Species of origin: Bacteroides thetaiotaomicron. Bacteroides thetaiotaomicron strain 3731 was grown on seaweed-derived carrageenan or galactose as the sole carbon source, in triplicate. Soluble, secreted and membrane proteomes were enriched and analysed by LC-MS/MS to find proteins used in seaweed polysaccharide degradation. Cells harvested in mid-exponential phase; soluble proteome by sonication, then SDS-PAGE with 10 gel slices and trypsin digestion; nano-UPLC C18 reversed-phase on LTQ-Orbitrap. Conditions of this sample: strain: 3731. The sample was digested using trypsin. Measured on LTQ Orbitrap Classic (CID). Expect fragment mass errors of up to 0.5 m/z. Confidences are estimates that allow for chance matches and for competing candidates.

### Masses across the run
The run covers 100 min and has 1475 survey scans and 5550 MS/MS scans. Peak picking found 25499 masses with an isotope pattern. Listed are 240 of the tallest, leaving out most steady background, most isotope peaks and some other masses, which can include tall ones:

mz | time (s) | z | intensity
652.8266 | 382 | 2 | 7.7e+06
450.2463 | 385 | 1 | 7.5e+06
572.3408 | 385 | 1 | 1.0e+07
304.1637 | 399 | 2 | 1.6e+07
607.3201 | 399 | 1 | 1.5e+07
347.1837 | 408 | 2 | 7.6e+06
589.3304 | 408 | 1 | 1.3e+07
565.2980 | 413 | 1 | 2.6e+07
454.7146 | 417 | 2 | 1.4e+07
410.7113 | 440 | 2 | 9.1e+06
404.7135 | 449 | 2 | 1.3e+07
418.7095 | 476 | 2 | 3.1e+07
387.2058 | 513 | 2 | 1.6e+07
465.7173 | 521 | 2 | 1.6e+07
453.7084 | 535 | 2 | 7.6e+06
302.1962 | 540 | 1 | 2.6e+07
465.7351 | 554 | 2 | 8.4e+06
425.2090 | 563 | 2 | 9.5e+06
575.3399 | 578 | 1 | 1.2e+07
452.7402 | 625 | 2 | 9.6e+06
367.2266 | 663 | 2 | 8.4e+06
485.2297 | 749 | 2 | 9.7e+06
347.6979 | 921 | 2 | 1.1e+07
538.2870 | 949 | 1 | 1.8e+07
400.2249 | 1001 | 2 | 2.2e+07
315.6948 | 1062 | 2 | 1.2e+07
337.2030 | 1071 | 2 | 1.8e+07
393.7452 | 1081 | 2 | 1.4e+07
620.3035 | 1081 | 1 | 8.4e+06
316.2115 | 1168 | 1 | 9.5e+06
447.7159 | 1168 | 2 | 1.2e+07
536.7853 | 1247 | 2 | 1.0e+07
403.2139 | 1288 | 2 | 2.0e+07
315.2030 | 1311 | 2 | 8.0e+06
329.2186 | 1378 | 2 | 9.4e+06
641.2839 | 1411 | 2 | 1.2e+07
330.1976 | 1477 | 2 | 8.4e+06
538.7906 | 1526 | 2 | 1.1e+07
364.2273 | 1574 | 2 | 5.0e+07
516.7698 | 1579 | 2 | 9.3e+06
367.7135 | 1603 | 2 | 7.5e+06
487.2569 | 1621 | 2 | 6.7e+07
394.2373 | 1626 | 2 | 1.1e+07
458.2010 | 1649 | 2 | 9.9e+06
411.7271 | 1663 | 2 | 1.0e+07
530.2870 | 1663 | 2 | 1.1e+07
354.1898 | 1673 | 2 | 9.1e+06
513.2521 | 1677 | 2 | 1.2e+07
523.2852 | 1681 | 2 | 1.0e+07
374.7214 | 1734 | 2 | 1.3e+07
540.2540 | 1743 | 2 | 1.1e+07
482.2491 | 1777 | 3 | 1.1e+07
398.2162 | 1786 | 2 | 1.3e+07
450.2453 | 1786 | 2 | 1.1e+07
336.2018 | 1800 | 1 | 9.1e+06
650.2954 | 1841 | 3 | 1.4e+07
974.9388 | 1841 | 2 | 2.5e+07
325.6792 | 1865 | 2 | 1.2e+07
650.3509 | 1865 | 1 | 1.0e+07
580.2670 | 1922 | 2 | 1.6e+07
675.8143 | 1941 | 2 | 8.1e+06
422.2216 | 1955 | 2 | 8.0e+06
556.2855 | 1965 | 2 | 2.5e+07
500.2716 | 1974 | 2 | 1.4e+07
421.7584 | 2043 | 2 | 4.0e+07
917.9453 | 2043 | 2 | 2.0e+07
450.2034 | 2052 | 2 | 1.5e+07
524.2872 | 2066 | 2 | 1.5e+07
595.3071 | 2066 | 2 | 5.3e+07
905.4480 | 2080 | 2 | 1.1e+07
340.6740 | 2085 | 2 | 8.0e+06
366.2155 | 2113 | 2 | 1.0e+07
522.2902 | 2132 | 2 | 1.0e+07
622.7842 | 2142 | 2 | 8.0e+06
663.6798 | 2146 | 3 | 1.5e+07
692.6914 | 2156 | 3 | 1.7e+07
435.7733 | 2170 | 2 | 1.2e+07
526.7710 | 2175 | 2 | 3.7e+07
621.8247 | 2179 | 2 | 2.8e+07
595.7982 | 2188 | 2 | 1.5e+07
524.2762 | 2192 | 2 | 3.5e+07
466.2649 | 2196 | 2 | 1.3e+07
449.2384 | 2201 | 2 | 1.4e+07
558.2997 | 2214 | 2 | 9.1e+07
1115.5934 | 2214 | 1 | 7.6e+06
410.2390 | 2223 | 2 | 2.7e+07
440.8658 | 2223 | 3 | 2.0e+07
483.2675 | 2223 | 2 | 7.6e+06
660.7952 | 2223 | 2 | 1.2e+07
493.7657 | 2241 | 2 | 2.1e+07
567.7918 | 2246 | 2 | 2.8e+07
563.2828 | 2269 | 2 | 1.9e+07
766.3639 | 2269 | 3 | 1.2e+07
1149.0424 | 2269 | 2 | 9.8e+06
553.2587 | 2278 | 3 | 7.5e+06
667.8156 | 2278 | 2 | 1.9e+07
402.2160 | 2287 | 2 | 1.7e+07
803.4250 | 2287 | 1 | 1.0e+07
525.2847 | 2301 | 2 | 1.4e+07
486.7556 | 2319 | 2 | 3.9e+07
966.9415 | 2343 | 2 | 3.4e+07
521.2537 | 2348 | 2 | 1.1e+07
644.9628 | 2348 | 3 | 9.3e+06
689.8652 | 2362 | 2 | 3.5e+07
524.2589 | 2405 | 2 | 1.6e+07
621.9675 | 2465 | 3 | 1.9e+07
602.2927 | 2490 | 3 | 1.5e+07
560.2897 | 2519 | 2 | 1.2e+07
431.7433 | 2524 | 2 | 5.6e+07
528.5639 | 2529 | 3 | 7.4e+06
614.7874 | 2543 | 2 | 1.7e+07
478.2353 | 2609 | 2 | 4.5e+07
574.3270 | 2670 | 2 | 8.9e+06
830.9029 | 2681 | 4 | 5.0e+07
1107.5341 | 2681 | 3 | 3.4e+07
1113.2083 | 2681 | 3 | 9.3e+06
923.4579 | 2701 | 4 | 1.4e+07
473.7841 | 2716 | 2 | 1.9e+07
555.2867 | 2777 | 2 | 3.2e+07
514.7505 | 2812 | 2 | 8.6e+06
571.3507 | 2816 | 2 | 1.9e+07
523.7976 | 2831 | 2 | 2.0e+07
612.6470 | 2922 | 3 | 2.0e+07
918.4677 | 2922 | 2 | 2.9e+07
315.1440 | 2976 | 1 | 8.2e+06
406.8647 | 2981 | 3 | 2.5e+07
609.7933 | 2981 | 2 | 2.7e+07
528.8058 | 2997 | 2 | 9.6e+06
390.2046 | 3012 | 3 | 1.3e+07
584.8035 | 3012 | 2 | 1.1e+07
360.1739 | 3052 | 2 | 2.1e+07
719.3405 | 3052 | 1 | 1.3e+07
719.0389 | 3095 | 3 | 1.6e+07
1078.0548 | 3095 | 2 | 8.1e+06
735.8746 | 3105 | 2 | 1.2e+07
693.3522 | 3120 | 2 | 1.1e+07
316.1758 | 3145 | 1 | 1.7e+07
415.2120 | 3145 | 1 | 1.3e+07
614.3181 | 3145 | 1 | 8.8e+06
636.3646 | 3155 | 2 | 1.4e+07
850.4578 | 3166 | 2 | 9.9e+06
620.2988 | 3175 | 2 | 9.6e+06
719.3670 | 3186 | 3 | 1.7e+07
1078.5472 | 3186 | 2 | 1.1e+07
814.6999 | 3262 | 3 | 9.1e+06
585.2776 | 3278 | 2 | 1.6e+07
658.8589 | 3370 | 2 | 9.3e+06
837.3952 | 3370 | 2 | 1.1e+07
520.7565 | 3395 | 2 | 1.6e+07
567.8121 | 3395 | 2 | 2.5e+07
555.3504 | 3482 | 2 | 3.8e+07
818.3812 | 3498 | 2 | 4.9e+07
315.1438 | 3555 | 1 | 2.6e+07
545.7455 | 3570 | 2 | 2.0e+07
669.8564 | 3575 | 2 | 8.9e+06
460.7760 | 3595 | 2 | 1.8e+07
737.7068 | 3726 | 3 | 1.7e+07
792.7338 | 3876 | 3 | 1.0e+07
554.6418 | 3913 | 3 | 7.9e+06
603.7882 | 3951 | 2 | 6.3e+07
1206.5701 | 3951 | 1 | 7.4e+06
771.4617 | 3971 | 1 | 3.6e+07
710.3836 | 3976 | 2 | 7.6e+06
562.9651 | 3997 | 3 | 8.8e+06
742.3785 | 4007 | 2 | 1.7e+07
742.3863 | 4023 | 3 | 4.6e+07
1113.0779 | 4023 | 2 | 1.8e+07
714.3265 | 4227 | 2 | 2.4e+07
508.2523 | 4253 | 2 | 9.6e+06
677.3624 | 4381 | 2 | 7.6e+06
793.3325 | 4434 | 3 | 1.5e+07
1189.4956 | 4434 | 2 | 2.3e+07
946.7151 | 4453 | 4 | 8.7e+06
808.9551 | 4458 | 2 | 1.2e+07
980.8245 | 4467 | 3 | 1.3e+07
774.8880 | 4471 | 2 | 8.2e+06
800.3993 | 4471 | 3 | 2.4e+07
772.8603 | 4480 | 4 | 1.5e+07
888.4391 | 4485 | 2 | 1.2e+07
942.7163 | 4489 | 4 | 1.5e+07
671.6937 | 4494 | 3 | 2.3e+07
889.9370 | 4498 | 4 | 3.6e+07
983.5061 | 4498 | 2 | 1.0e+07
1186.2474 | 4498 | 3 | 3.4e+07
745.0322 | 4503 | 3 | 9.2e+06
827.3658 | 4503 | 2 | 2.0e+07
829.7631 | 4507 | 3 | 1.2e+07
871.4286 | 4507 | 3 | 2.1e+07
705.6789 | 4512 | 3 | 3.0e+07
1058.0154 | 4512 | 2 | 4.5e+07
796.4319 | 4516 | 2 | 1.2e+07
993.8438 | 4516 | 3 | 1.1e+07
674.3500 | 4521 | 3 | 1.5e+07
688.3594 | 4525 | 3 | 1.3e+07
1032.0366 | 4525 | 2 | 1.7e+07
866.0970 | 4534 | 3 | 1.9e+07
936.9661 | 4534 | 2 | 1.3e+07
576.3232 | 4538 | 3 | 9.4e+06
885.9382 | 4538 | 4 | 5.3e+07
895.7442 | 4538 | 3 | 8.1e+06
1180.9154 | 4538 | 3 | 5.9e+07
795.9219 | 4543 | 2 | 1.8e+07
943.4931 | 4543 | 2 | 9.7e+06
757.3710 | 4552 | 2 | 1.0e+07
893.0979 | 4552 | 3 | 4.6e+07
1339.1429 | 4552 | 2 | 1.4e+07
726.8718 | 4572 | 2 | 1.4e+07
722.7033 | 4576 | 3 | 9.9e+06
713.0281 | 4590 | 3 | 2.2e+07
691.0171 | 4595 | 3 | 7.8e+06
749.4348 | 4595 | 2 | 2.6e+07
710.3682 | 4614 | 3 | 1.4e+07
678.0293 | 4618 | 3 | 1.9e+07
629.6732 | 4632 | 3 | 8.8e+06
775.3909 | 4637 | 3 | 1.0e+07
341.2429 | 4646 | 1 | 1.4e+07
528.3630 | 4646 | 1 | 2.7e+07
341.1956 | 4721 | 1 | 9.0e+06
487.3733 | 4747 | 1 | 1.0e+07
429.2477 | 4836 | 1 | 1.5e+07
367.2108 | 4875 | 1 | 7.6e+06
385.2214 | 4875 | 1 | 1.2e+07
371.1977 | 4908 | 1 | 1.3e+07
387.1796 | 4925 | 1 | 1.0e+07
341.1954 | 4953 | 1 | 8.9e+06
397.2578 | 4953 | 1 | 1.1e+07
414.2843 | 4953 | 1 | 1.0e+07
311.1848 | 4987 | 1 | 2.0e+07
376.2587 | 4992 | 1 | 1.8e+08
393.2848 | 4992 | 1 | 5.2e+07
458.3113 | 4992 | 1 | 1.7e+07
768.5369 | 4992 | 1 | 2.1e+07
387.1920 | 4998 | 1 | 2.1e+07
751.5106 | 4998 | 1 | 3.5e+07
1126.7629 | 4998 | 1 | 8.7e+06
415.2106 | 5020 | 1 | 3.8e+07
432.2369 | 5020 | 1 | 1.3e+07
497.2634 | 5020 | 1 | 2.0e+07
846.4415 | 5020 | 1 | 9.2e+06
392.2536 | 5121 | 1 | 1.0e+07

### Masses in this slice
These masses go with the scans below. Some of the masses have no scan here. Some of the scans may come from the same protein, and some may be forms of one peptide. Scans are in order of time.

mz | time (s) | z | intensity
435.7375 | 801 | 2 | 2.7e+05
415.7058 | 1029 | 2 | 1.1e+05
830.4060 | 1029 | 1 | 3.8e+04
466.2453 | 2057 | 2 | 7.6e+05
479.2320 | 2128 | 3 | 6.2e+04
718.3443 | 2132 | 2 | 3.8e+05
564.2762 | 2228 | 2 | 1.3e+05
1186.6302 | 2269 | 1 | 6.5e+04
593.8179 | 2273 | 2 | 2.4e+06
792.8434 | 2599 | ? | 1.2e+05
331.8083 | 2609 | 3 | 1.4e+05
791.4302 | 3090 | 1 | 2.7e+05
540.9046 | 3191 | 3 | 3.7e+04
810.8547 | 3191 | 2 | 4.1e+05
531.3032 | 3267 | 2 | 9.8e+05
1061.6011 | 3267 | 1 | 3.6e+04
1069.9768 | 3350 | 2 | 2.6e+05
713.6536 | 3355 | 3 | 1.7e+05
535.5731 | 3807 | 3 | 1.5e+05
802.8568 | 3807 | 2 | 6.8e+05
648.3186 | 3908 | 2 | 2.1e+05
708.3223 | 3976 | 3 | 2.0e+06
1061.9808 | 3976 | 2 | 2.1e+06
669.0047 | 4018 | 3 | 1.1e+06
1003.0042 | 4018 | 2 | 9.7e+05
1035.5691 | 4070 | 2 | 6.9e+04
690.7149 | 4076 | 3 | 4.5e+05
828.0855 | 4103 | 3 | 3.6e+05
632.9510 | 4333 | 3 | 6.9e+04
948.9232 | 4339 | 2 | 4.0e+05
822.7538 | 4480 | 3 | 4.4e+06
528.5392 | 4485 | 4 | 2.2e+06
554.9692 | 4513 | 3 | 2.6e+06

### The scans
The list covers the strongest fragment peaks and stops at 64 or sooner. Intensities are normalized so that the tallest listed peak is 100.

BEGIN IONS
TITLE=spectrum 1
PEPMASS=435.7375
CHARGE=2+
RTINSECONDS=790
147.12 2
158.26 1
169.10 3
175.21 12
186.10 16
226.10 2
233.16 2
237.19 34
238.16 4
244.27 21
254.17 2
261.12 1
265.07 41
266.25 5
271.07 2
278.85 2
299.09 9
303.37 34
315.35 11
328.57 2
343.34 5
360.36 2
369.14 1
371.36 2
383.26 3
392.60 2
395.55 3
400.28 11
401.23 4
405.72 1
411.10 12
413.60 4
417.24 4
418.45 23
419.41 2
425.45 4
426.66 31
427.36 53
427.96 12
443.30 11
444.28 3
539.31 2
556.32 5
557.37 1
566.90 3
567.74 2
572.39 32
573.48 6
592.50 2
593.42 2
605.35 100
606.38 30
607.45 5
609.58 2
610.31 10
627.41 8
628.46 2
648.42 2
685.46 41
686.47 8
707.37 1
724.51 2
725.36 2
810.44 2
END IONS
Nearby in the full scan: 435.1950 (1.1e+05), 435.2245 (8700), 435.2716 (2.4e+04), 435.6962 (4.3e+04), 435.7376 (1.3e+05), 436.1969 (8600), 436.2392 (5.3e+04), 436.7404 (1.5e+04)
Putative IDs:
1. ANLEQAPK (secure, 99%)
Fragment assignments: y_6 = 685.46, y_5 = 572.39, prec-H2O++ = 426.66, y_2 = 244.27, b_2 = 186.10, y_4 = 443.30, y_3 = 315.35, y_7++ or a_4 = 400.28, b_6-NH3 = 610.31, b_3 = 299.09, b_6 = 627.41, y_6 isotope = 686.47, y_5 isotope = 573.48, y_6++ = 343.34, b_5 = 556.32, b_2-NH3 = 169.10, y_4 isotope = 444.28, b_5-NH3 = 539.31, b_6 isotope = 628.46, b_5 isotope = 557.37

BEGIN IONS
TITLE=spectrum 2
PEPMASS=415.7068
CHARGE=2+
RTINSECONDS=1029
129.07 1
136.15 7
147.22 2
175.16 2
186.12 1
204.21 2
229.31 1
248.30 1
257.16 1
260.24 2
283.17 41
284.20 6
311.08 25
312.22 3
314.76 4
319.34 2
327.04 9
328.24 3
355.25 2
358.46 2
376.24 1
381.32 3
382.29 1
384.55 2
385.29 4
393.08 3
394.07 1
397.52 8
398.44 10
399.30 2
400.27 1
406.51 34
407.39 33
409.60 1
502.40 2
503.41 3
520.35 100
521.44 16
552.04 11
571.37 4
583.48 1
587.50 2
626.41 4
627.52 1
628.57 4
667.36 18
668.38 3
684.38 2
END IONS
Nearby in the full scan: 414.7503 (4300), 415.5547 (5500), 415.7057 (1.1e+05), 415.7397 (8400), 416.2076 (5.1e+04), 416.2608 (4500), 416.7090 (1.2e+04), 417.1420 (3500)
Putative IDs:
1. YFNSATK (secure, 99%)
Fragment assignments: y_5 = 520.35, a_2 = 283.17, b_2 = 311.08, y_6 = 667.36, y_5 isotope = 521.44, y_6 isotope = 668.38, y_5-NH3 = 503.41

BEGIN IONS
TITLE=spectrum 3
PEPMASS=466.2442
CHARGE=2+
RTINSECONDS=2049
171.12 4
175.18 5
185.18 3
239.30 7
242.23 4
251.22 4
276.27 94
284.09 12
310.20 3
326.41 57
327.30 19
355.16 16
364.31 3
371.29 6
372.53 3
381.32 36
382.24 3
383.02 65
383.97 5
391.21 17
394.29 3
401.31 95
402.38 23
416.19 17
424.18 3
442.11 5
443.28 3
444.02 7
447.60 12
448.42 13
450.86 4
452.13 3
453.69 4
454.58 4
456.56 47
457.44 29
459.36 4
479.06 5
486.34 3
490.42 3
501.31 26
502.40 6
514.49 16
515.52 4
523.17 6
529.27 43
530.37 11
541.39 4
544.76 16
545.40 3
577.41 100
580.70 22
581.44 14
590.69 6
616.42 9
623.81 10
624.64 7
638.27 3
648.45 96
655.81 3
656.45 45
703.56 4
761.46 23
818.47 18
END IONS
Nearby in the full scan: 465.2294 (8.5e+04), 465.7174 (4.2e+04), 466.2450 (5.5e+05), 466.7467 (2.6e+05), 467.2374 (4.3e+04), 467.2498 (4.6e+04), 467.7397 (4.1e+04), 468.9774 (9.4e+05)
Putative IDs:
1. LGLADADTR (secure, 99%)
Fragment assignments: y_5 = 577.41, y_6 = 648.45, y_2 = 276.27, b_7 = 656.45, y_7++ = 381.32, y_7 = 761.46, y_8 = 818.47, y_3 = 391.21, b_4 = 355.16, b_3 = 284.09, y_1 = 175.18, b_6 = 541.39, b_2 = 171.12

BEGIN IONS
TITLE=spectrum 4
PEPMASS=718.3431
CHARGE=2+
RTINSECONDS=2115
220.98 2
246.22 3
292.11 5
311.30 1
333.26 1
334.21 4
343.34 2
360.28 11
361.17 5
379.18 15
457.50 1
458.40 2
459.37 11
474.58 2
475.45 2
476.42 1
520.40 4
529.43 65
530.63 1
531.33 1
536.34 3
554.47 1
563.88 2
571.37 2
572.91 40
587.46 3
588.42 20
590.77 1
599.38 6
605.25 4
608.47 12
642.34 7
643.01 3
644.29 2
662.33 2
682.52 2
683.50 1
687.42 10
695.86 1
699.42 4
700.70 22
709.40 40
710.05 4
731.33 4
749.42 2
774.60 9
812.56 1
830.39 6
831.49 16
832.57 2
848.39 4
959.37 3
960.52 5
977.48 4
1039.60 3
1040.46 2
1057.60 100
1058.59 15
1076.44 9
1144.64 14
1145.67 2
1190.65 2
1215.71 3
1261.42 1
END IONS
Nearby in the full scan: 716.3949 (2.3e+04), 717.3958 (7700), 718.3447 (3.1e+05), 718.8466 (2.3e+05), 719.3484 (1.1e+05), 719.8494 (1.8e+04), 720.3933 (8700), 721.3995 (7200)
Putative IDs:
1. GYASPEGSVEVNAR (secure, 99%)
Fragment assignments: y_10 = 1057.60, y_10++ = 529.43, y_11++ = 572.91, prec-H2O++ = 709.40, y_5 = 588.42, y_8 = 831.49, b_4 = 379.18, y_10 isotope = 1058.59, y_11 = 1144.64, y_12++ = 608.47, y_3 = 360.28, y_4 = 459.37, y_6 = 687.42, y_7 = 774.60, b_11 = 1076.44, y_12-H2O++ = 599.38, b_9-H2O = 830.39, y_9 = 960.52, b_3 = 292.11, b_9 = 848.39, b_8-H2O = 731.33, b_10 = 977.48, y_10-H2O++ = 520.40, b_6 = 605.25, y_12 = 1215.71, y_10-H2O = 1039.60, y_2 = 246.22, b_10-H2O = 959.37, b_12 = 1190.65, y_11 isotope = 1145.67, b_7 = 662.33, y_11-H2O++ = 563.88, y_8 isotope = 832.57, b_7-H2O = 644.29

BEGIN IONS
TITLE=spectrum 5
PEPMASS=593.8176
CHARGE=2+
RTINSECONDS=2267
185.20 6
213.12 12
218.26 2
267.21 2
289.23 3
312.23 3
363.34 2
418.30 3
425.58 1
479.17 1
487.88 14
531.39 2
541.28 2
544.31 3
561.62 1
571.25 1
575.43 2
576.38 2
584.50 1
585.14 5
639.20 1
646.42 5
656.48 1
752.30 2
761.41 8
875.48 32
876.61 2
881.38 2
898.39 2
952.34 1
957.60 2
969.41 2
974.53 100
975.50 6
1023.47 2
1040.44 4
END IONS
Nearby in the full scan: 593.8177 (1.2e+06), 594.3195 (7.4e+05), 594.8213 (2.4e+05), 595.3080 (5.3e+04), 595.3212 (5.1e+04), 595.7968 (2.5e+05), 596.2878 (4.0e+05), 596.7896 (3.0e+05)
Putative IDs:
1. VIVNDDLEAAK (secure, 99%)
Fragment assignments: y_9 = 974.53, y_8 = 875.48, y_9++ = 487.88, b_2 = 213.12, y_7 = 761.41, a_2 = 185.20, y_9 isotope = 975.50, y_6 = 646.42, b_10 = 1040.44, y_4 = 418.30, b_3 = 312.23, y_3 = 289.23, y_10++ = 544.31, b_5 = 541.28, y_9-NH3 = 957.60, b_8 = 898.39, b_10-NH3 = 1023.47, y_8 isotope = 876.61

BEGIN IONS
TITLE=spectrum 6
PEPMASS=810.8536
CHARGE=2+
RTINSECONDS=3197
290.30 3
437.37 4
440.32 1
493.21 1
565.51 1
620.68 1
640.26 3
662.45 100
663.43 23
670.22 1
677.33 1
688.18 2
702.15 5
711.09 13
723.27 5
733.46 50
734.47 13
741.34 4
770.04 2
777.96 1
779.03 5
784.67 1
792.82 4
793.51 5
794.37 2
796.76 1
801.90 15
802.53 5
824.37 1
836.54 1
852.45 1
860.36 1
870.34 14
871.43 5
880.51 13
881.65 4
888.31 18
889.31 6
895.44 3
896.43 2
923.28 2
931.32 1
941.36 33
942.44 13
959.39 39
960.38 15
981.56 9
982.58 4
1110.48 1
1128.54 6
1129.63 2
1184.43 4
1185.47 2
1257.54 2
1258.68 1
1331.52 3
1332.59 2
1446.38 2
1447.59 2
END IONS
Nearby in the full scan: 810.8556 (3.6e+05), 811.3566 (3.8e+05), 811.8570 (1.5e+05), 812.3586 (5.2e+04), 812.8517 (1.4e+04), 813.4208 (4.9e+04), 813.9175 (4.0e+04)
Putative IDs:
1. AEYEM[+15.9949]TFAPQFDR (secure, 99%)
Fragment assignments: y_5 = 662.45, y_6 = 733.46, b_8 = 959.39, b_8-H2O = 941.36, y_5 isotope = 663.43, b_7 = 888.31, b_8 isotope = 960.38, prec-H2O++ = 801.90, b_7-H2O = 870.34, y_11++ = 711.09, y_6 isotope = 734.47, b_8-H2O isotope = 942.44, y_7 = 880.51, y_8 = 981.56, b_7 isotope = 889.31, y_9 = 1128.54, b_6-H2O = 723.27, b_6 = 741.34, y_3 = 437.37, b_10 = 1184.43, y_7 isotope = 881.65, y_8 isotope = 982.58, b_5 = 640.26, y_2 = 290.30, b_11 = 1331.52, y_9 isotope = 1129.63, b_11 isotope = 1332.59, b_10 isotope = 1185.47

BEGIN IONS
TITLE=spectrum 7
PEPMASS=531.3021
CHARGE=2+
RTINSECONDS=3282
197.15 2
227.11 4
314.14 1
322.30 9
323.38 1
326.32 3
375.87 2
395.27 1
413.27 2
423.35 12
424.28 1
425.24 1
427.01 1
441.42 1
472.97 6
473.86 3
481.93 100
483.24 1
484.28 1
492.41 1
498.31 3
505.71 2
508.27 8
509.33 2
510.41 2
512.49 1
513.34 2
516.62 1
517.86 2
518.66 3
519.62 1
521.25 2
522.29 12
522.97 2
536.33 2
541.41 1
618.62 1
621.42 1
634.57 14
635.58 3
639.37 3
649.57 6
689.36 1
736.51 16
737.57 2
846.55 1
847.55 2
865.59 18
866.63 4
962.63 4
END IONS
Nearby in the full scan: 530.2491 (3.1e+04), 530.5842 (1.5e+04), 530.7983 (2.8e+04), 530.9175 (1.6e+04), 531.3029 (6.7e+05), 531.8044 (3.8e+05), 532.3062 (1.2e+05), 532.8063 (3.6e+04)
Putative IDs:
1. VPESIITFR (secure, 99%)
Fragment assignments: y_8++ = 481.93, y_7 = 865.59, y_6 = 736.51, prec-H2O++ = 522.29, y_3 = 423.35, y_2 = 322.30, b_5-H2O = 508.27, y_8-H2O++ = 472.97, y_5 = 649.57, y_8 = 962.63, y_7 isotope = 866.63, b_3 = 326.32, b_6 = 639.37, a_5 = 498.31, b_2 = 197.15, y_4 = 536.33, y_6 isotope = 737.57, y_7-H2O = 847.55, b_5-H2O isotope = 509.33, y_3 isotope = 424.28

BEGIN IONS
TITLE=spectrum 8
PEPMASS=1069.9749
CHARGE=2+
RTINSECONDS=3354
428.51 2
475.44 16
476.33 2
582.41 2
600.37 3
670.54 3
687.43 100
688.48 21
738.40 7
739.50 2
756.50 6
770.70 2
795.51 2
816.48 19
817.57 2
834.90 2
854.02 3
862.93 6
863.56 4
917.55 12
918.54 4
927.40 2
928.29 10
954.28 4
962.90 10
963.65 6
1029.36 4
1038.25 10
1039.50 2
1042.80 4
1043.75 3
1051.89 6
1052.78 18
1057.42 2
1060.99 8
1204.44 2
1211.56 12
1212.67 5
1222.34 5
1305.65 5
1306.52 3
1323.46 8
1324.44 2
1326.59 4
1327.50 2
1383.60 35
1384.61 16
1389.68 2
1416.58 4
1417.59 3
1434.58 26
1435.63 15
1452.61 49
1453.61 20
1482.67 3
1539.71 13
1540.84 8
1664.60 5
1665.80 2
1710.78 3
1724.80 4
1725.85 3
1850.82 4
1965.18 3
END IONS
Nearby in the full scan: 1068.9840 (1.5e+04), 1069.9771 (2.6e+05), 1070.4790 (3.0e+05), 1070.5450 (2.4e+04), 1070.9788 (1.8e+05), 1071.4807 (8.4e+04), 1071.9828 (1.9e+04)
Putative IDs:
1. ITAEGQGVGDM[+15.9949]FTEPDWNR (secure, 99%)
Fragment assignments: y_5 = 687.43, b_14 = 1452.61, y_11 = 1383.60, b_14-H2O = 1434.58, y_5 isotope = 688.48, b_14 isotope = 1453.61, y_6 = 816.48, y_11 isotope = 1384.61, y_3 = 475.44, y_13 = 1539.71, y_9 = 1211.56, y_7 = 917.55, b_10 = 928.29, y_17++ = 962.90, y_13 isotope = 1540.84, prec-H2O++ = 1060.99, b_13 = 1323.46, b_8-H2O = 738.40, y_15++ = 862.93, b_8 = 756.50, b_16 = 1664.60, y_9 isotope = 1212.67, b_13-H2O = 1305.65, b_17 = 1850.82, y_15 = 1724.80, y_7 isotope = 918.54, y_10 = 1326.59, y_12 = 1482.67, b_6 = 600.37, y_15 isotope = 1725.85, b_12-H2O = 1204.44, y_10 isotope = 1327.50, y_6 isotope = 817.57, b_16 isotope = 1665.80, b_6-H2O = 582.41, b_13 isotope = 1324.44, y_3 isotope = 476.33, b_11-H2O = 1057.42, b_9-H2O = 795.51

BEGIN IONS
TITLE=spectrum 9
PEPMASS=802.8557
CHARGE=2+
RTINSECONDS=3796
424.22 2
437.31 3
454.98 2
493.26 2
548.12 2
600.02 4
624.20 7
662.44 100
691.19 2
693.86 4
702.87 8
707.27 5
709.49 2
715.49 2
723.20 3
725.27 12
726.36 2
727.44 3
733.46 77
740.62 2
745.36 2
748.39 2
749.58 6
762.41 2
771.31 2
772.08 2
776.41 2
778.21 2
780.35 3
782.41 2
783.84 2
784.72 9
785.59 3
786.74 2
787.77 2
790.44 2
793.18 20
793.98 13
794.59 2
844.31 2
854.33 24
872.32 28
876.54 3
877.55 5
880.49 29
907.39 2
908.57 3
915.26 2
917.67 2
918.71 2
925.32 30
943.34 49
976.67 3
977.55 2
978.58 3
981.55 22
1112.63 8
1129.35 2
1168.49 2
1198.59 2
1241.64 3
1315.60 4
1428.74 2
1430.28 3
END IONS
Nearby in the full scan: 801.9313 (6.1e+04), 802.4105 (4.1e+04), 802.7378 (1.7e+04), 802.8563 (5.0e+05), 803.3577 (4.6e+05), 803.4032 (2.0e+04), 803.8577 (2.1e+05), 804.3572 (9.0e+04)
Relative to scan 6, the neutral mass is about 16.00 Da lighter. Shared peaks include that scan's y_3, y_5, y_6, y_7 and y_8. Moved by the same mass: that scan's b_5 to 624.20, b_6 to 725.27, b_7 to 872.32, b_8 to 943.34, b_10 to 1168.49.
Putative IDs:
1. AEYEMTFAPQFDR (secure, 99%)
Fragment assignments: y_5 = 662.44, y_6 = 733.46, b_8 = 943.34, b_8-H2O = 925.32, y_7 = 880.49, b_7 = 872.32, b_7-H2O = 854.33, y_8 = 981.55, b_6 = 725.27, y_9 = 1112.63, y_11++ = 702.87, b_5 = 624.20, b_6-H2O = 707.27, b_11 = 1315.60, y_10 = 1241.64, y_3 = 437.31, b_10 = 1168.49, b_4 = 493.26, b_6 isotope = 726.36

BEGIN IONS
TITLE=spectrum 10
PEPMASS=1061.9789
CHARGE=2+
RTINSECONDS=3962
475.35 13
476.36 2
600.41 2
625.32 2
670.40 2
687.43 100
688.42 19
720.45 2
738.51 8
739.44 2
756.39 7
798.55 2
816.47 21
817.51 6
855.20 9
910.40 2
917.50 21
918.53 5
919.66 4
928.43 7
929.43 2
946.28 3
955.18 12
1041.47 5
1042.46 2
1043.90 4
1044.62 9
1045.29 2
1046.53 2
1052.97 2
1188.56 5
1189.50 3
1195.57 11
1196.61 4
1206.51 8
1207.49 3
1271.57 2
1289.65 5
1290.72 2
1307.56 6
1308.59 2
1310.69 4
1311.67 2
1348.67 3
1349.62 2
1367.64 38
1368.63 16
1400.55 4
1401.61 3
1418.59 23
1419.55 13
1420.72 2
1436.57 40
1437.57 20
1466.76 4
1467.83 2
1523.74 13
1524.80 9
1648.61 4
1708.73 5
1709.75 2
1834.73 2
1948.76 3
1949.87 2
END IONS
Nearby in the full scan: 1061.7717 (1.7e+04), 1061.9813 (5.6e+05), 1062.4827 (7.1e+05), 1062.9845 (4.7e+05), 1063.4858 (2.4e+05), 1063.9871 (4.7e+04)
Against scan 8, the neutral mass is about 15.99 Da lighter. Recurring here: that scan's b_6, b_8, b_10, y_3, y_5, y_6 and y_7. Moved by the same mass: that scan's b_13 to 1307.56, b_14 to 1436.57, b_16 to 1648.61, b_17 to 1834.73, y_9 to 1195.57.
Putative IDs:
1. ITAEGQGVGDMFTEPDWNR (secure, 99%)
Fragment assignments: y_5 = 687.43, b_14 = 1436.57, y_11 = 1367.64, b_14-H2O = 1418.59, y_7 = 917.50, y_6 = 816.47, b_14 isotope = 1437.57, y_5 isotope = 688.42, y_11 isotope = 1368.63, y_3 = 475.35, y_13 = 1523.74, b_14-H2O isotope = 1419.55, y_17++ = 955.18, y_9 = 1195.57, y_15++ = 855.20, y_13 isotope = 1524.80, b_8-H2O = 738.51, b_12 = 1206.51, b_10 = 928.43, b_8 = 756.39, b_13 = 1307.56, y_6 isotope = 817.51, b_13-H2O = 1289.65, b_11-H2O = 1041.47, y_15 = 1708.73, y_7 isotope = 918.53, b_12-H2O = 1188.56, y_10 = 1310.69, y_9 isotope = 1196.61, y_12 = 1466.76, b_16 = 1648.61, b_12 isotope = 1207.49, b_18 = 1948.76, b_13 isotope = 1308.59, y_12 isotope = 1467.83, y_15 isotope = 1709.75, y_6-H2O = 798.55, b_17 = 1834.73, y_5-NH3 = 670.40, y_3 isotope = 476.36, y_10 isotope = 1311.67, b_6 = 600.41, b_18 isotope = 1949.87, b_10-H2O = 910.40, b_10 isotope = 929.43

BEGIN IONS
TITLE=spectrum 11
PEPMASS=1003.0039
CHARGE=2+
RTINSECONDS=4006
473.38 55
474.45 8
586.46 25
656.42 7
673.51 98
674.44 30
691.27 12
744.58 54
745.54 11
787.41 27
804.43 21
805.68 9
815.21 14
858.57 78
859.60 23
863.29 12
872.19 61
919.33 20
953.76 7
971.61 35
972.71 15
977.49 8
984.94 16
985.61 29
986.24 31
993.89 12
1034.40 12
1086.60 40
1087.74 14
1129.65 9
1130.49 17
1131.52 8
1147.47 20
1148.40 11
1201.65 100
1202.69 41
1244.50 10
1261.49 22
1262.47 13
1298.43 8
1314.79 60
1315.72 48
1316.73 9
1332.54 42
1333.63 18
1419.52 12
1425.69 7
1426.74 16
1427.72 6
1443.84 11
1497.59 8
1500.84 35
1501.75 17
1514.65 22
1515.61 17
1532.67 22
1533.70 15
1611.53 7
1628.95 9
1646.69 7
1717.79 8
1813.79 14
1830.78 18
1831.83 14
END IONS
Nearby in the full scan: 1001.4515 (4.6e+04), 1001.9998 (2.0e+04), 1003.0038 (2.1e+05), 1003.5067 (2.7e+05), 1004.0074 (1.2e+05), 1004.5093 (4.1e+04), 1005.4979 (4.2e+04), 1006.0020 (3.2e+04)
Putative IDs:
1. VYNQGEIDDLNASINALR (secure, 99%)
Fragment assignments: y_11 = 1201.65, y_6 = 673.51, y_8 = 858.57, y_16++ = 872.19, y_12 = 1314.79, y_4 = 473.38, y_7 = 744.58, y_12 isotope = 1315.72, b_12 = 1332.54, y_11 isotope = 1202.69, y_10 = 1086.60, y_14 = 1500.84, y_9 = 971.61, b_7-NH3 = 787.41, y_5 = 586.46, y_8 isotope = 859.60, b_11 = 1261.49, b_14 = 1532.67, b_14-H2O = 1514.65, b_7 = 804.43, b_8 = 919.33, b_10 = 1147.47, b_12 isotope = 1333.63, b_17 = 1830.78, b_14-H2O isotope = 1515.61, b_10-NH3 = 1130.49, y_14 isotope = 1501.75, y_13-NH3 = 1426.74, b_14 isotope = 1533.70, y_9 isotope = 972.71, y_10 isotope = 1087.74, y_15++ = 815.21, b_17-NH3 = 1813.79, b_17 isotope = 1831.83, b_11 isotope = 1262.47, b_9 = 1034.40, b_13 = 1419.52, b_6 = 691.27, prec-H2O++ = 993.89, b_10 isotope = 1148.40, y_13 = 1443.84, y_7 isotope = 745.54, b_11-NH3 = 1244.50, b_10-H2O = 1129.65, y_15 = 1628.95, y_4 isotope = 474.45, b_10-NH3 isotope = 1131.52, b_16 = 1717.79, b_15 = 1646.69, y_6-NH3 = 656.42, y_13-H2O = 1425.69, y_13-NH3 isotope = 1427.72

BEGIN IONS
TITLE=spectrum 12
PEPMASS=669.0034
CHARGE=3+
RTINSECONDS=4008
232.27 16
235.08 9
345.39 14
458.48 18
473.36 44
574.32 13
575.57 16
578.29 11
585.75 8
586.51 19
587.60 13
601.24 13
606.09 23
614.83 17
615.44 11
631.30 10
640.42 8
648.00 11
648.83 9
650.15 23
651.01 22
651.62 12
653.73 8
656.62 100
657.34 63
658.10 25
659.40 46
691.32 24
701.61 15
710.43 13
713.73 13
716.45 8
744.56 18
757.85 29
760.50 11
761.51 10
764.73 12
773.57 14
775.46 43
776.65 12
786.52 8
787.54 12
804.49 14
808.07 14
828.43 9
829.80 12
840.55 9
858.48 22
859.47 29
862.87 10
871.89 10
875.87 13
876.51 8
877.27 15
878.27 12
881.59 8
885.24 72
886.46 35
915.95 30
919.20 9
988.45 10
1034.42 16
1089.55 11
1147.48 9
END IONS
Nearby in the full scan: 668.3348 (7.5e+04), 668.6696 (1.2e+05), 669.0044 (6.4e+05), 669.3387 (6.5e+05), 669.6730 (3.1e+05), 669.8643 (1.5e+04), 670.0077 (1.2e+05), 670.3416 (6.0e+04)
The same neutral mass as scan 11, at another charge and at about the same time. The peaks in common include scan 11's b_7, b_9, b_10, y_4, y_5, y_7, y_8 and y_16++.
Putative IDs:
1. VYNQGEIDDLNASINALR (secure, 98%)
Fragment assignments: y_4 = 473.36, b_17++ = 915.95, b_16++ = 859.47, b_6 = 691.32, y_8 = 858.48, y_5 = 586.51, y_7 = 744.56, b_9 = 1034.42, b_13-H2O++ = 701.61, b_7 = 804.49, y_11++ = 601.24, b_13++ = 710.43, b_10++ = 574.32, y_16++ = 871.89, b_11++ = 631.30, y_8-H2O = 840.55, b_10 = 1147.48, b_7-H2O = 786.52

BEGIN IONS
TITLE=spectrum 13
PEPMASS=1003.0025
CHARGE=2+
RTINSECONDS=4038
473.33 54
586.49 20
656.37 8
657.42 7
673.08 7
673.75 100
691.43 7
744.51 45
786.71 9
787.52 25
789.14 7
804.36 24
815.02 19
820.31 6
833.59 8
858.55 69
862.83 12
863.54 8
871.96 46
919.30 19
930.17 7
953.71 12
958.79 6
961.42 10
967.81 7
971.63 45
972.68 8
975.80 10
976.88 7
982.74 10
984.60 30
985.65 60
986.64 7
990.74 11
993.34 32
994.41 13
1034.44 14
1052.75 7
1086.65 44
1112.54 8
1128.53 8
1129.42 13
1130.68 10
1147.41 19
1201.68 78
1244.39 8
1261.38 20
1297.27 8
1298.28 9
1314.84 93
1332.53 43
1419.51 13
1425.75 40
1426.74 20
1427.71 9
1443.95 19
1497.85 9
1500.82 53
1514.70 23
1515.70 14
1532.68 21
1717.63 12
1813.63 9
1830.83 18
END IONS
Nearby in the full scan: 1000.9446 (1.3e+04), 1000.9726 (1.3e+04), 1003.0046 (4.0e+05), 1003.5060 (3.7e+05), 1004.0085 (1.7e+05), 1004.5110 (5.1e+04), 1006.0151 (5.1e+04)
The same neutral mass as scan 12, at another charge and at about the same time. Shared peaks include scan 12's b_7, b_9, b_10, y_4, y_5, y_7, y_8 and y_16++.
Putative IDs:
1. VYNQGEIDDLNASINALR (secure, 99%)
Fragment assignments: y_12 = 1314.84, y_11 = 1201.68, y_8 = 858.55, y_4 = 473.33, y_14 = 1500.82, y_16++ = 871.96, y_7 = 744.51, y_9 = 971.63, y_10 = 1086.65, b_12 = 1332.53, b_7-NH3 = 787.52, b_7 = 804.36, b_14-H2O = 1514.70, b_14 = 1532.68, y_5 = 586.49, b_11 = 1261.38, y_15++ = 815.02, b_8 = 919.30, b_10 = 1147.41, y_13 = 1443.95, b_17 = 1830.83, b_9 = 1034.44, b_14-H2O isotope = 1515.70, b_13 = 1419.51, b_16 = 1717.63, y_17++ or y_9-H2O = 953.71, b_10-NH3 = 1130.68, y_6-NH3 = 656.37, y_9 isotope = 972.68, b_6 = 691.43

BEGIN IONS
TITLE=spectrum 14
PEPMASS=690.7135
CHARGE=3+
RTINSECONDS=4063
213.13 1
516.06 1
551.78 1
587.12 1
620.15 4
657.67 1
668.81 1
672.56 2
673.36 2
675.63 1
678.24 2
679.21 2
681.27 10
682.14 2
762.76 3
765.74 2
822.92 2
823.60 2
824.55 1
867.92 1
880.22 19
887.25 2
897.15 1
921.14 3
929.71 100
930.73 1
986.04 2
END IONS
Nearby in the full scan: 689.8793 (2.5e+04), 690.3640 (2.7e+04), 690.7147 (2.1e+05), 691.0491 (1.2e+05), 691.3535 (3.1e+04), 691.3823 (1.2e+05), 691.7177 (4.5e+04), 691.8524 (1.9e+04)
Putative IDs:
1. VIVNDDLEAAKAETLEVIK (secure, 99%)
Fragment assignments: y_17++ = 929.71, y_16++ = 880.22, y_15++ = 822.92

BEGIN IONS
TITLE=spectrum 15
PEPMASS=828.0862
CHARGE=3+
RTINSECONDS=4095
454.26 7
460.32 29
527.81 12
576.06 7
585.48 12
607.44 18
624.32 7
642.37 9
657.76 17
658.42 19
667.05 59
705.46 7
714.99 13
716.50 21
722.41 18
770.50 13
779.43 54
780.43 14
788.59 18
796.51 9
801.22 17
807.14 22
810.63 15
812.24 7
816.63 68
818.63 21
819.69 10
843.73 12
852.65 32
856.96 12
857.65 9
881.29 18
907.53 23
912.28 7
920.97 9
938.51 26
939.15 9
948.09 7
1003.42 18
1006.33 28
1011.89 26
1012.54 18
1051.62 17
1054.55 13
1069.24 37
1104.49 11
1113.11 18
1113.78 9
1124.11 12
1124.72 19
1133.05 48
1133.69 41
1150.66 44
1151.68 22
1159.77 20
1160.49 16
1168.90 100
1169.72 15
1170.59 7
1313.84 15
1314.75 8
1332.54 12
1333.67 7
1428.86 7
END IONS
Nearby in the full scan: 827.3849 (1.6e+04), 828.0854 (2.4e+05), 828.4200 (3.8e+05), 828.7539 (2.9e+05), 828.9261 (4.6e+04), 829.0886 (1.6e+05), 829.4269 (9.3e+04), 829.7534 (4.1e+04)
Putative IDs:
1. AWTLGLKPAIVYDM[+15.9949]QGDFNQAK (favoured, 75%)
2. AWTLGIKPAIVYDM[+15.9949]QGDFNQAK (outside chance, 25%)
Leucine and isoleucine cannot be told apart here.
Fragment assignments for the leading candidate: b_21++ = 1168.90, y_11++ = 667.05, y_7 = 779.43, b_20++ = 1133.05, b_11 = 1150.66, b_19++ = 1069.24, b_15++ = 852.65, y_4 = 460.32, y_18++ = 1006.33, b_9 or b_17++ = 938.51, y_8 = 907.53, b_11 isotope = 1151.68, y_12++ = 716.50, b_21-H2O++ = 1159.77, b_16++ = 881.29, b_14++ = 788.59, y_6 = 722.41, y_5 = 607.44, y_20++ = 1113.11, b_10 = 1051.62, b_12++ or y_11-H2O++ = 657.76, b_12 = 1313.84, y_7 isotope = 780.43, y_9 = 1054.55, b_13++ = 714.99, b_7 = 770.50, b_20-H2O++ = 1124.11, y_15++ = 856.96, y_10++ = 585.48, b_15-H2O++ = 843.73, y_11 = 1332.54, y_9++ = 527.81, b_6 = 642.37, y_16++ = 920.97, b_12 isotope = 1314.75, y_11 isotope = 1333.67, b_13 = 1428.86, y_6-NH3 = 705.46, b_6-H2O = 624.32, b_11++ = 576.06

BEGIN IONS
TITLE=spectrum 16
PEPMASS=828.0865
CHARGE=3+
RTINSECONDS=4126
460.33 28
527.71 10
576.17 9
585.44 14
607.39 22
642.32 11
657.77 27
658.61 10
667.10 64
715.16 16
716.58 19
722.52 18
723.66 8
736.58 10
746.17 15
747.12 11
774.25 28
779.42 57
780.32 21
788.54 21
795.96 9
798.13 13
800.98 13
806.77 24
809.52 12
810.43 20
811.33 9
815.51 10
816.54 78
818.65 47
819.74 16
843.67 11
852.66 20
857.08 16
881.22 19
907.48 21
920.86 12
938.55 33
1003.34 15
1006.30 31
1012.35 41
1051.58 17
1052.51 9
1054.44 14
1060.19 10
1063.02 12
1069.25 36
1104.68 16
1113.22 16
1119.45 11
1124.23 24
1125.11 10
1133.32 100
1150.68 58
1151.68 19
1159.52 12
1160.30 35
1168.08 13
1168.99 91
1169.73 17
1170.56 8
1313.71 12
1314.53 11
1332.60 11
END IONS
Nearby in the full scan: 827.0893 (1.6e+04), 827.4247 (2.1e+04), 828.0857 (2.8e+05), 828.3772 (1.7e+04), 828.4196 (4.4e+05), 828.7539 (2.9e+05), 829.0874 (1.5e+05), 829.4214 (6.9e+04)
Putative IDs:
1. AWTLGLKPAIVYDM[+15.9949]QGDFNQAK (favoured, 75%)
2. AWTLGIKPAIVYDM[+15.9949]QGDFNQAK (outside chance, 25%)
Leucine and isoleucine cannot be told apart here.
Fragment assignments for the leading candidate: b_20++ = 1133.32, b_21++ = 1168.99, y_11++ = 667.10, b_11 = 1150.68, y_7 = 779.42, b_18++ = 1012.35, b_19++ = 1069.25, b_9 or b_17++ = 938.55, y_18++ = 1006.30, y_4 = 460.33, b_12++ or y_11-H2O++ = 657.77, b_20-H2O++ = 1124.23, y_5 = 607.39, y_8 = 907.48, b_14++ = 788.54, y_7 isotope = 780.32, b_15++ = 852.66, y_12++ = 716.58, b_11 isotope = 1151.68, b_16++ = 881.22, y_6 = 722.52, y_20++ = 1113.22, y_15++ = 857.08, b_13++ = 715.16, y_9 = 1054.44, y_10++ = 585.44, b_12 = 1313.71, b_6 = 642.32, y_11 = 1332.60, b_12 isotope = 1314.53, b_15-H2O++ = 843.67, b_19-H2O++ = 1060.19, b_11++ = 576.17, y_6 isotope = 723.66

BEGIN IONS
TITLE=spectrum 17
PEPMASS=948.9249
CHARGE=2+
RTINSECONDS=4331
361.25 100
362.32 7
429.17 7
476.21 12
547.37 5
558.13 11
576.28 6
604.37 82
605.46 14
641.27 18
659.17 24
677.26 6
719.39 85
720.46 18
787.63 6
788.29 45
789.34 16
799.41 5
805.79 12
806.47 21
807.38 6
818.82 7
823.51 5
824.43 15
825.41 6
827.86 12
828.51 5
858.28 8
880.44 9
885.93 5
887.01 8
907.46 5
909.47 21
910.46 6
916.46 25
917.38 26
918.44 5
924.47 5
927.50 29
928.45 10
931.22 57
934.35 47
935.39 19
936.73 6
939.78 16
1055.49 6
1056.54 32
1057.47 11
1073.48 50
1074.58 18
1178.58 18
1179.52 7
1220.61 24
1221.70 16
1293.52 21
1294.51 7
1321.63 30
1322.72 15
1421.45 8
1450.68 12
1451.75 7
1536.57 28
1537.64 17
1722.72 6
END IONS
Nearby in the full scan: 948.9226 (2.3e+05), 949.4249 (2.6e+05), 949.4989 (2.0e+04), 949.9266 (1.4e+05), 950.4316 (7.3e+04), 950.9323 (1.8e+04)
Putative IDs:
1. ELGFETFQPEN[+0.9840]GADWR (secure, 99%)
Fragment assignments: y_2 = 361.25, y_6 = 719.39, y_5 = 604.37, y_9 = 1073.48, y_11 = 1321.63, y_8-H2O = 927.50, b_14 = 1536.57, y_10 = 1220.61, b_11 = 1293.52, b_7-H2O = 806.47, y_6 isotope = 720.46, y_9 isotope = 1074.58, b_10 = 1178.58, b_14 isotope = 1537.64, prec-H2O++ = 939.78, y_10 isotope = 1221.70, y_11 isotope = 1322.72, b_7 = 824.43, y_5 isotope = 605.46, y_14++ = 827.86, y_12 = 1450.68, y_3 = 476.21, b_10 isotope = 1179.52, y_2 isotope = 362.32, b_11 isotope = 1294.51, y_12 isotope = 1451.75, b_4-H2O = 429.17, y_9-H2O = 1055.49, b_5 = 576.28, b_15 = 1722.72, b_7 isotope = 825.41, b_6 = 677.26, y_4 = 547.37, y_13++ = 799.41, a_8 = 924.47

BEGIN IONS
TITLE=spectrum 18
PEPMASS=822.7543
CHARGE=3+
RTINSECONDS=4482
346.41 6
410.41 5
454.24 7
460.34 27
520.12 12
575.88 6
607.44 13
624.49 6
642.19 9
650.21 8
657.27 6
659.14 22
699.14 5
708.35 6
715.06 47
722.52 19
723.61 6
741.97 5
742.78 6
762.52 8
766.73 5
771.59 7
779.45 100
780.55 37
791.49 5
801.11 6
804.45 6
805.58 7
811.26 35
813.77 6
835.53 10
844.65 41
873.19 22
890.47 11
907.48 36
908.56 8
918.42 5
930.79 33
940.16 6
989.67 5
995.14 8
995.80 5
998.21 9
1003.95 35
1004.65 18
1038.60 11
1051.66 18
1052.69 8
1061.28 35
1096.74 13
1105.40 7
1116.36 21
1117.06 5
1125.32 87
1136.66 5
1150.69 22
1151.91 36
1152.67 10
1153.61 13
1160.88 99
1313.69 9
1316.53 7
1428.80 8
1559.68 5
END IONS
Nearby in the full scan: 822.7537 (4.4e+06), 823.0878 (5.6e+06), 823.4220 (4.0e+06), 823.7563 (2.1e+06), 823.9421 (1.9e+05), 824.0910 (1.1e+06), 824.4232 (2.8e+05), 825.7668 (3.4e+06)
Putative IDs:
1. AWTLGLKPAIVYDMQGDFNQAK (favoured, 75%)
2. AWTLGIKPAIVYDMQGDFNQAK (outside chance, 25%)
Leucine and isoleucine cannot be told apart here.
Fragment assignments for the leading candidate: y_7 = 779.45, b_21++ = 1160.88, b_20++ = 1125.32, b_13++ = 715.06, b_15++ = 844.65, b_21-H2O++ = 1151.91, y_8 = 907.48, b_18++ = 1003.95, b_19++ = 1061.28, b_17++ = 930.79, y_4 = 460.34, y_11++ = 659.14, b_16++ = 873.19, b_11 = 1150.69, b_20-H2O++ = 1116.36, y_6 = 722.52, b_10 = 1051.66, y_5 = 607.44, y_10 = 1153.61, y_9++ = 520.12, y_8-NH3 = 890.47, y_9 = 1038.60, b_15-H2O++ = 835.53, y_18++ = 998.21, b_12 = 1313.69, b_18-H2O++ = 995.14, b_10 isotope = 1052.69, y_8 isotope = 908.56, b_13 = 1428.80, y_20++ = 1105.40, b_14-H2O++ = 771.59, y_11 = 1316.53, b_11++ = 575.88, y_6 isotope = 723.61, y_12++ = 708.35, b_6-H2O = 624.49, y_3 = 346.41, y_14-H2O++ = 791.49

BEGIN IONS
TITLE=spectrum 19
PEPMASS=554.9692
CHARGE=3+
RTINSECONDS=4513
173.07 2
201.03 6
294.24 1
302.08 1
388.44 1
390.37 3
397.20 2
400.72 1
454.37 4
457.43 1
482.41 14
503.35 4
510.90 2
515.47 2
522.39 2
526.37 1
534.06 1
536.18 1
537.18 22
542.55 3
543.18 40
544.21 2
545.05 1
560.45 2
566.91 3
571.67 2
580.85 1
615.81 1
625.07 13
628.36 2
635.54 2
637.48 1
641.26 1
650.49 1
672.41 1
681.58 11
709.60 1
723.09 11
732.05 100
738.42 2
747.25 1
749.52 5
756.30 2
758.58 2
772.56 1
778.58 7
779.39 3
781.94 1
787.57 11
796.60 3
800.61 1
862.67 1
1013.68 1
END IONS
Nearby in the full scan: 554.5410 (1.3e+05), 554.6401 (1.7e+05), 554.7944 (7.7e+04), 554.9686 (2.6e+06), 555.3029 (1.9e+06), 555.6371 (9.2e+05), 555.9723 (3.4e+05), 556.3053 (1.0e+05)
Putative IDs:
1. AETLEVIKEFLNKE (secure, 99%)
Fragment assignments: y_12++ = 732.05, y_12-H2O+++ = 482.41, y_10++ = 625.07, y_12-H2O++ = 723.09, y_13-H2O++ = 787.57, y_11++ = 681.58, b_2 = 201.03, b_13-H2O++ = 749.52, y_4 = 503.35, y_7++ = 454.37, y_13++ = 796.60, b_13++ = 758.58, b_7-H2O = 738.42, b_4-H2O = 397.20

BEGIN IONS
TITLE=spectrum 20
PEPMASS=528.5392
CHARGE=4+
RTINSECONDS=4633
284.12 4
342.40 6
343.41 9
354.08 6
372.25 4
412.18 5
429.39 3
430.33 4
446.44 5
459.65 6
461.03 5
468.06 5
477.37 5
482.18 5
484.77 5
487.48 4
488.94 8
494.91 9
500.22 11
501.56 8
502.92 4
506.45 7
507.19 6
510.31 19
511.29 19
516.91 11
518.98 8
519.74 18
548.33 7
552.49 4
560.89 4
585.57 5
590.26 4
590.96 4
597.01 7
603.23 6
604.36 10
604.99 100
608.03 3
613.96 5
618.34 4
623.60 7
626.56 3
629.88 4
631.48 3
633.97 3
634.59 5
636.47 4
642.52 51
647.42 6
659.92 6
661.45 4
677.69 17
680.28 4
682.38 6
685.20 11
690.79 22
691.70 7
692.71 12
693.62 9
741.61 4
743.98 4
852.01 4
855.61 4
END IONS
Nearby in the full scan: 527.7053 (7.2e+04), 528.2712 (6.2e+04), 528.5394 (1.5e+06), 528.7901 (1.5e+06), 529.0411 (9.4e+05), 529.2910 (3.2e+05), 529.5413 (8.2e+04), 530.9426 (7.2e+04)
Putative IDs: unidentified

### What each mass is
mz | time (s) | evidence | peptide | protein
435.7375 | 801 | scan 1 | ANLEQAPK | LemA protein (A0A679HID2)
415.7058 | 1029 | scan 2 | YFNSATK | LemA protein (A0A679HID2)
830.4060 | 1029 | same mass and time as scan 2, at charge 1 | YFNSATK | LemA protein (A0A679HID2)
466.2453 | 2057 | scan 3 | LGLADADTR | BT_0970
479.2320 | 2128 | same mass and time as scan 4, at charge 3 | GYASPEGSVEVNAR | Uncharacterized protein (A0A1H7NIS7)
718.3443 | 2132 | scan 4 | GYASPEGSVEVNAR | Uncharacterized protein (A0A1H7NIS7)
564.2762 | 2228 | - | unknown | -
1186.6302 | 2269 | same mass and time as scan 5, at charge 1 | VIVNDDLEAAK | gmk
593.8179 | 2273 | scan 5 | VIVNDDLEAAK | gmk
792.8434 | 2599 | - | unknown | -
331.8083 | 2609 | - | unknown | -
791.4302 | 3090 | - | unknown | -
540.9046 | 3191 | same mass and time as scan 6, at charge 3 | AEYEM[+15.9949]TFAPQFDR | gmk
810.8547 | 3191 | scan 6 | AEYEM[+15.9949]TFAPQFDR | gmk
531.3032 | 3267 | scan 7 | VPESIITFR | Uncharacterized protein (A0A1H7NIS7)
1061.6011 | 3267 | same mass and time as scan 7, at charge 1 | VPESIITFR | Uncharacterized protein (A0A1H7NIS7)
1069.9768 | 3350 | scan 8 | ITAEGQGVGDM[+15.9949]FTEPDWNR | Uncharacterized protein (A0A1H7NIS7)
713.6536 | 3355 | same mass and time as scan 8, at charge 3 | ITAEGQGVGDM[+15.9949]FTEPDWNR | Uncharacterized protein (A0A1H7NIS7)
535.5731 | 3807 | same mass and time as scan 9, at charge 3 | AEYEMTFAPQFDR | gmk
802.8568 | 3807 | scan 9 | AEYEMTFAPQFDR | gmk
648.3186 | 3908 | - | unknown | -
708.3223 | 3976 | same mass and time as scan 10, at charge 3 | ITAEGQGVGDMFTEPDWNR | Uncharacterized protein (A0A1H7NIS7)
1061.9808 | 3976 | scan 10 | ITAEGQGVGDMFTEPDWNR | Uncharacterized protein (A0A1H7NIS7)
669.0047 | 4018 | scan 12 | VYNQGEIDDLNASINALR | Uncharacterized protein (A0A1H7NIS7)
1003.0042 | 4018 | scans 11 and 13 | VYNQGEIDDLNASINALR | Uncharacterized protein (A0A1H7NIS7)
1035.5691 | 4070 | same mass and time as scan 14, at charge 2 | VIVNDDLEAAKAETLEVIK | gmk
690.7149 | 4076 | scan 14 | VIVNDDLEAAKAETLEVIK | gmk
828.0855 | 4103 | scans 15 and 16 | AWTLGLKPAIVYDM[+15.9949]QGDFNQAK (I or L uncertain) | Uncharacterized protein (A0A1H7NIS7)
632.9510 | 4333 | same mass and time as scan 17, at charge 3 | ELGFETFQPEN[+0.9840]GADWR | BT_0970
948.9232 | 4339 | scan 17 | ELGFETFQPEN[+0.9840]GADWR | BT_0970
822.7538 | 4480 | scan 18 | AWTLGLKPAIVYDMQGDFNQAK (I or L uncertain) | Uncharacterized protein (A0A1H7NIS7)
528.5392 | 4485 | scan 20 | unknown | -
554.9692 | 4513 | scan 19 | AETLEVIKEFLNKE | gmk

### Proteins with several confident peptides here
- Scans 1 and 2: 2 peptides of LemA protein (BatF92_18690, A0A679HID2). These scans cover residues 136-142 and 176-183 of its 218 residues.
- Scans 3 and 17: 2 peptides of D-ribitol-5-phosphate phosphatase (BT_0970, Q8A947). These scans cover residues 28-36 and 182-197 of its 206 residues.
- Scans 4, 7, 8, 10, 11, 12, 13, 15, 16 and 18: 5 peptides of Uncharacterized protein (BatF92_27460, A0A1H7NIS7). These scans cover residues 166-187, 221-238, 281-289, 322-335 and 359-377 of its 385 residues.
- Scans 5, 6, 9, 14 and 19: 4 peptides of Guanylate kinase (gmk, Q8A677). These scans cover residues 167-204 of its 204 residues.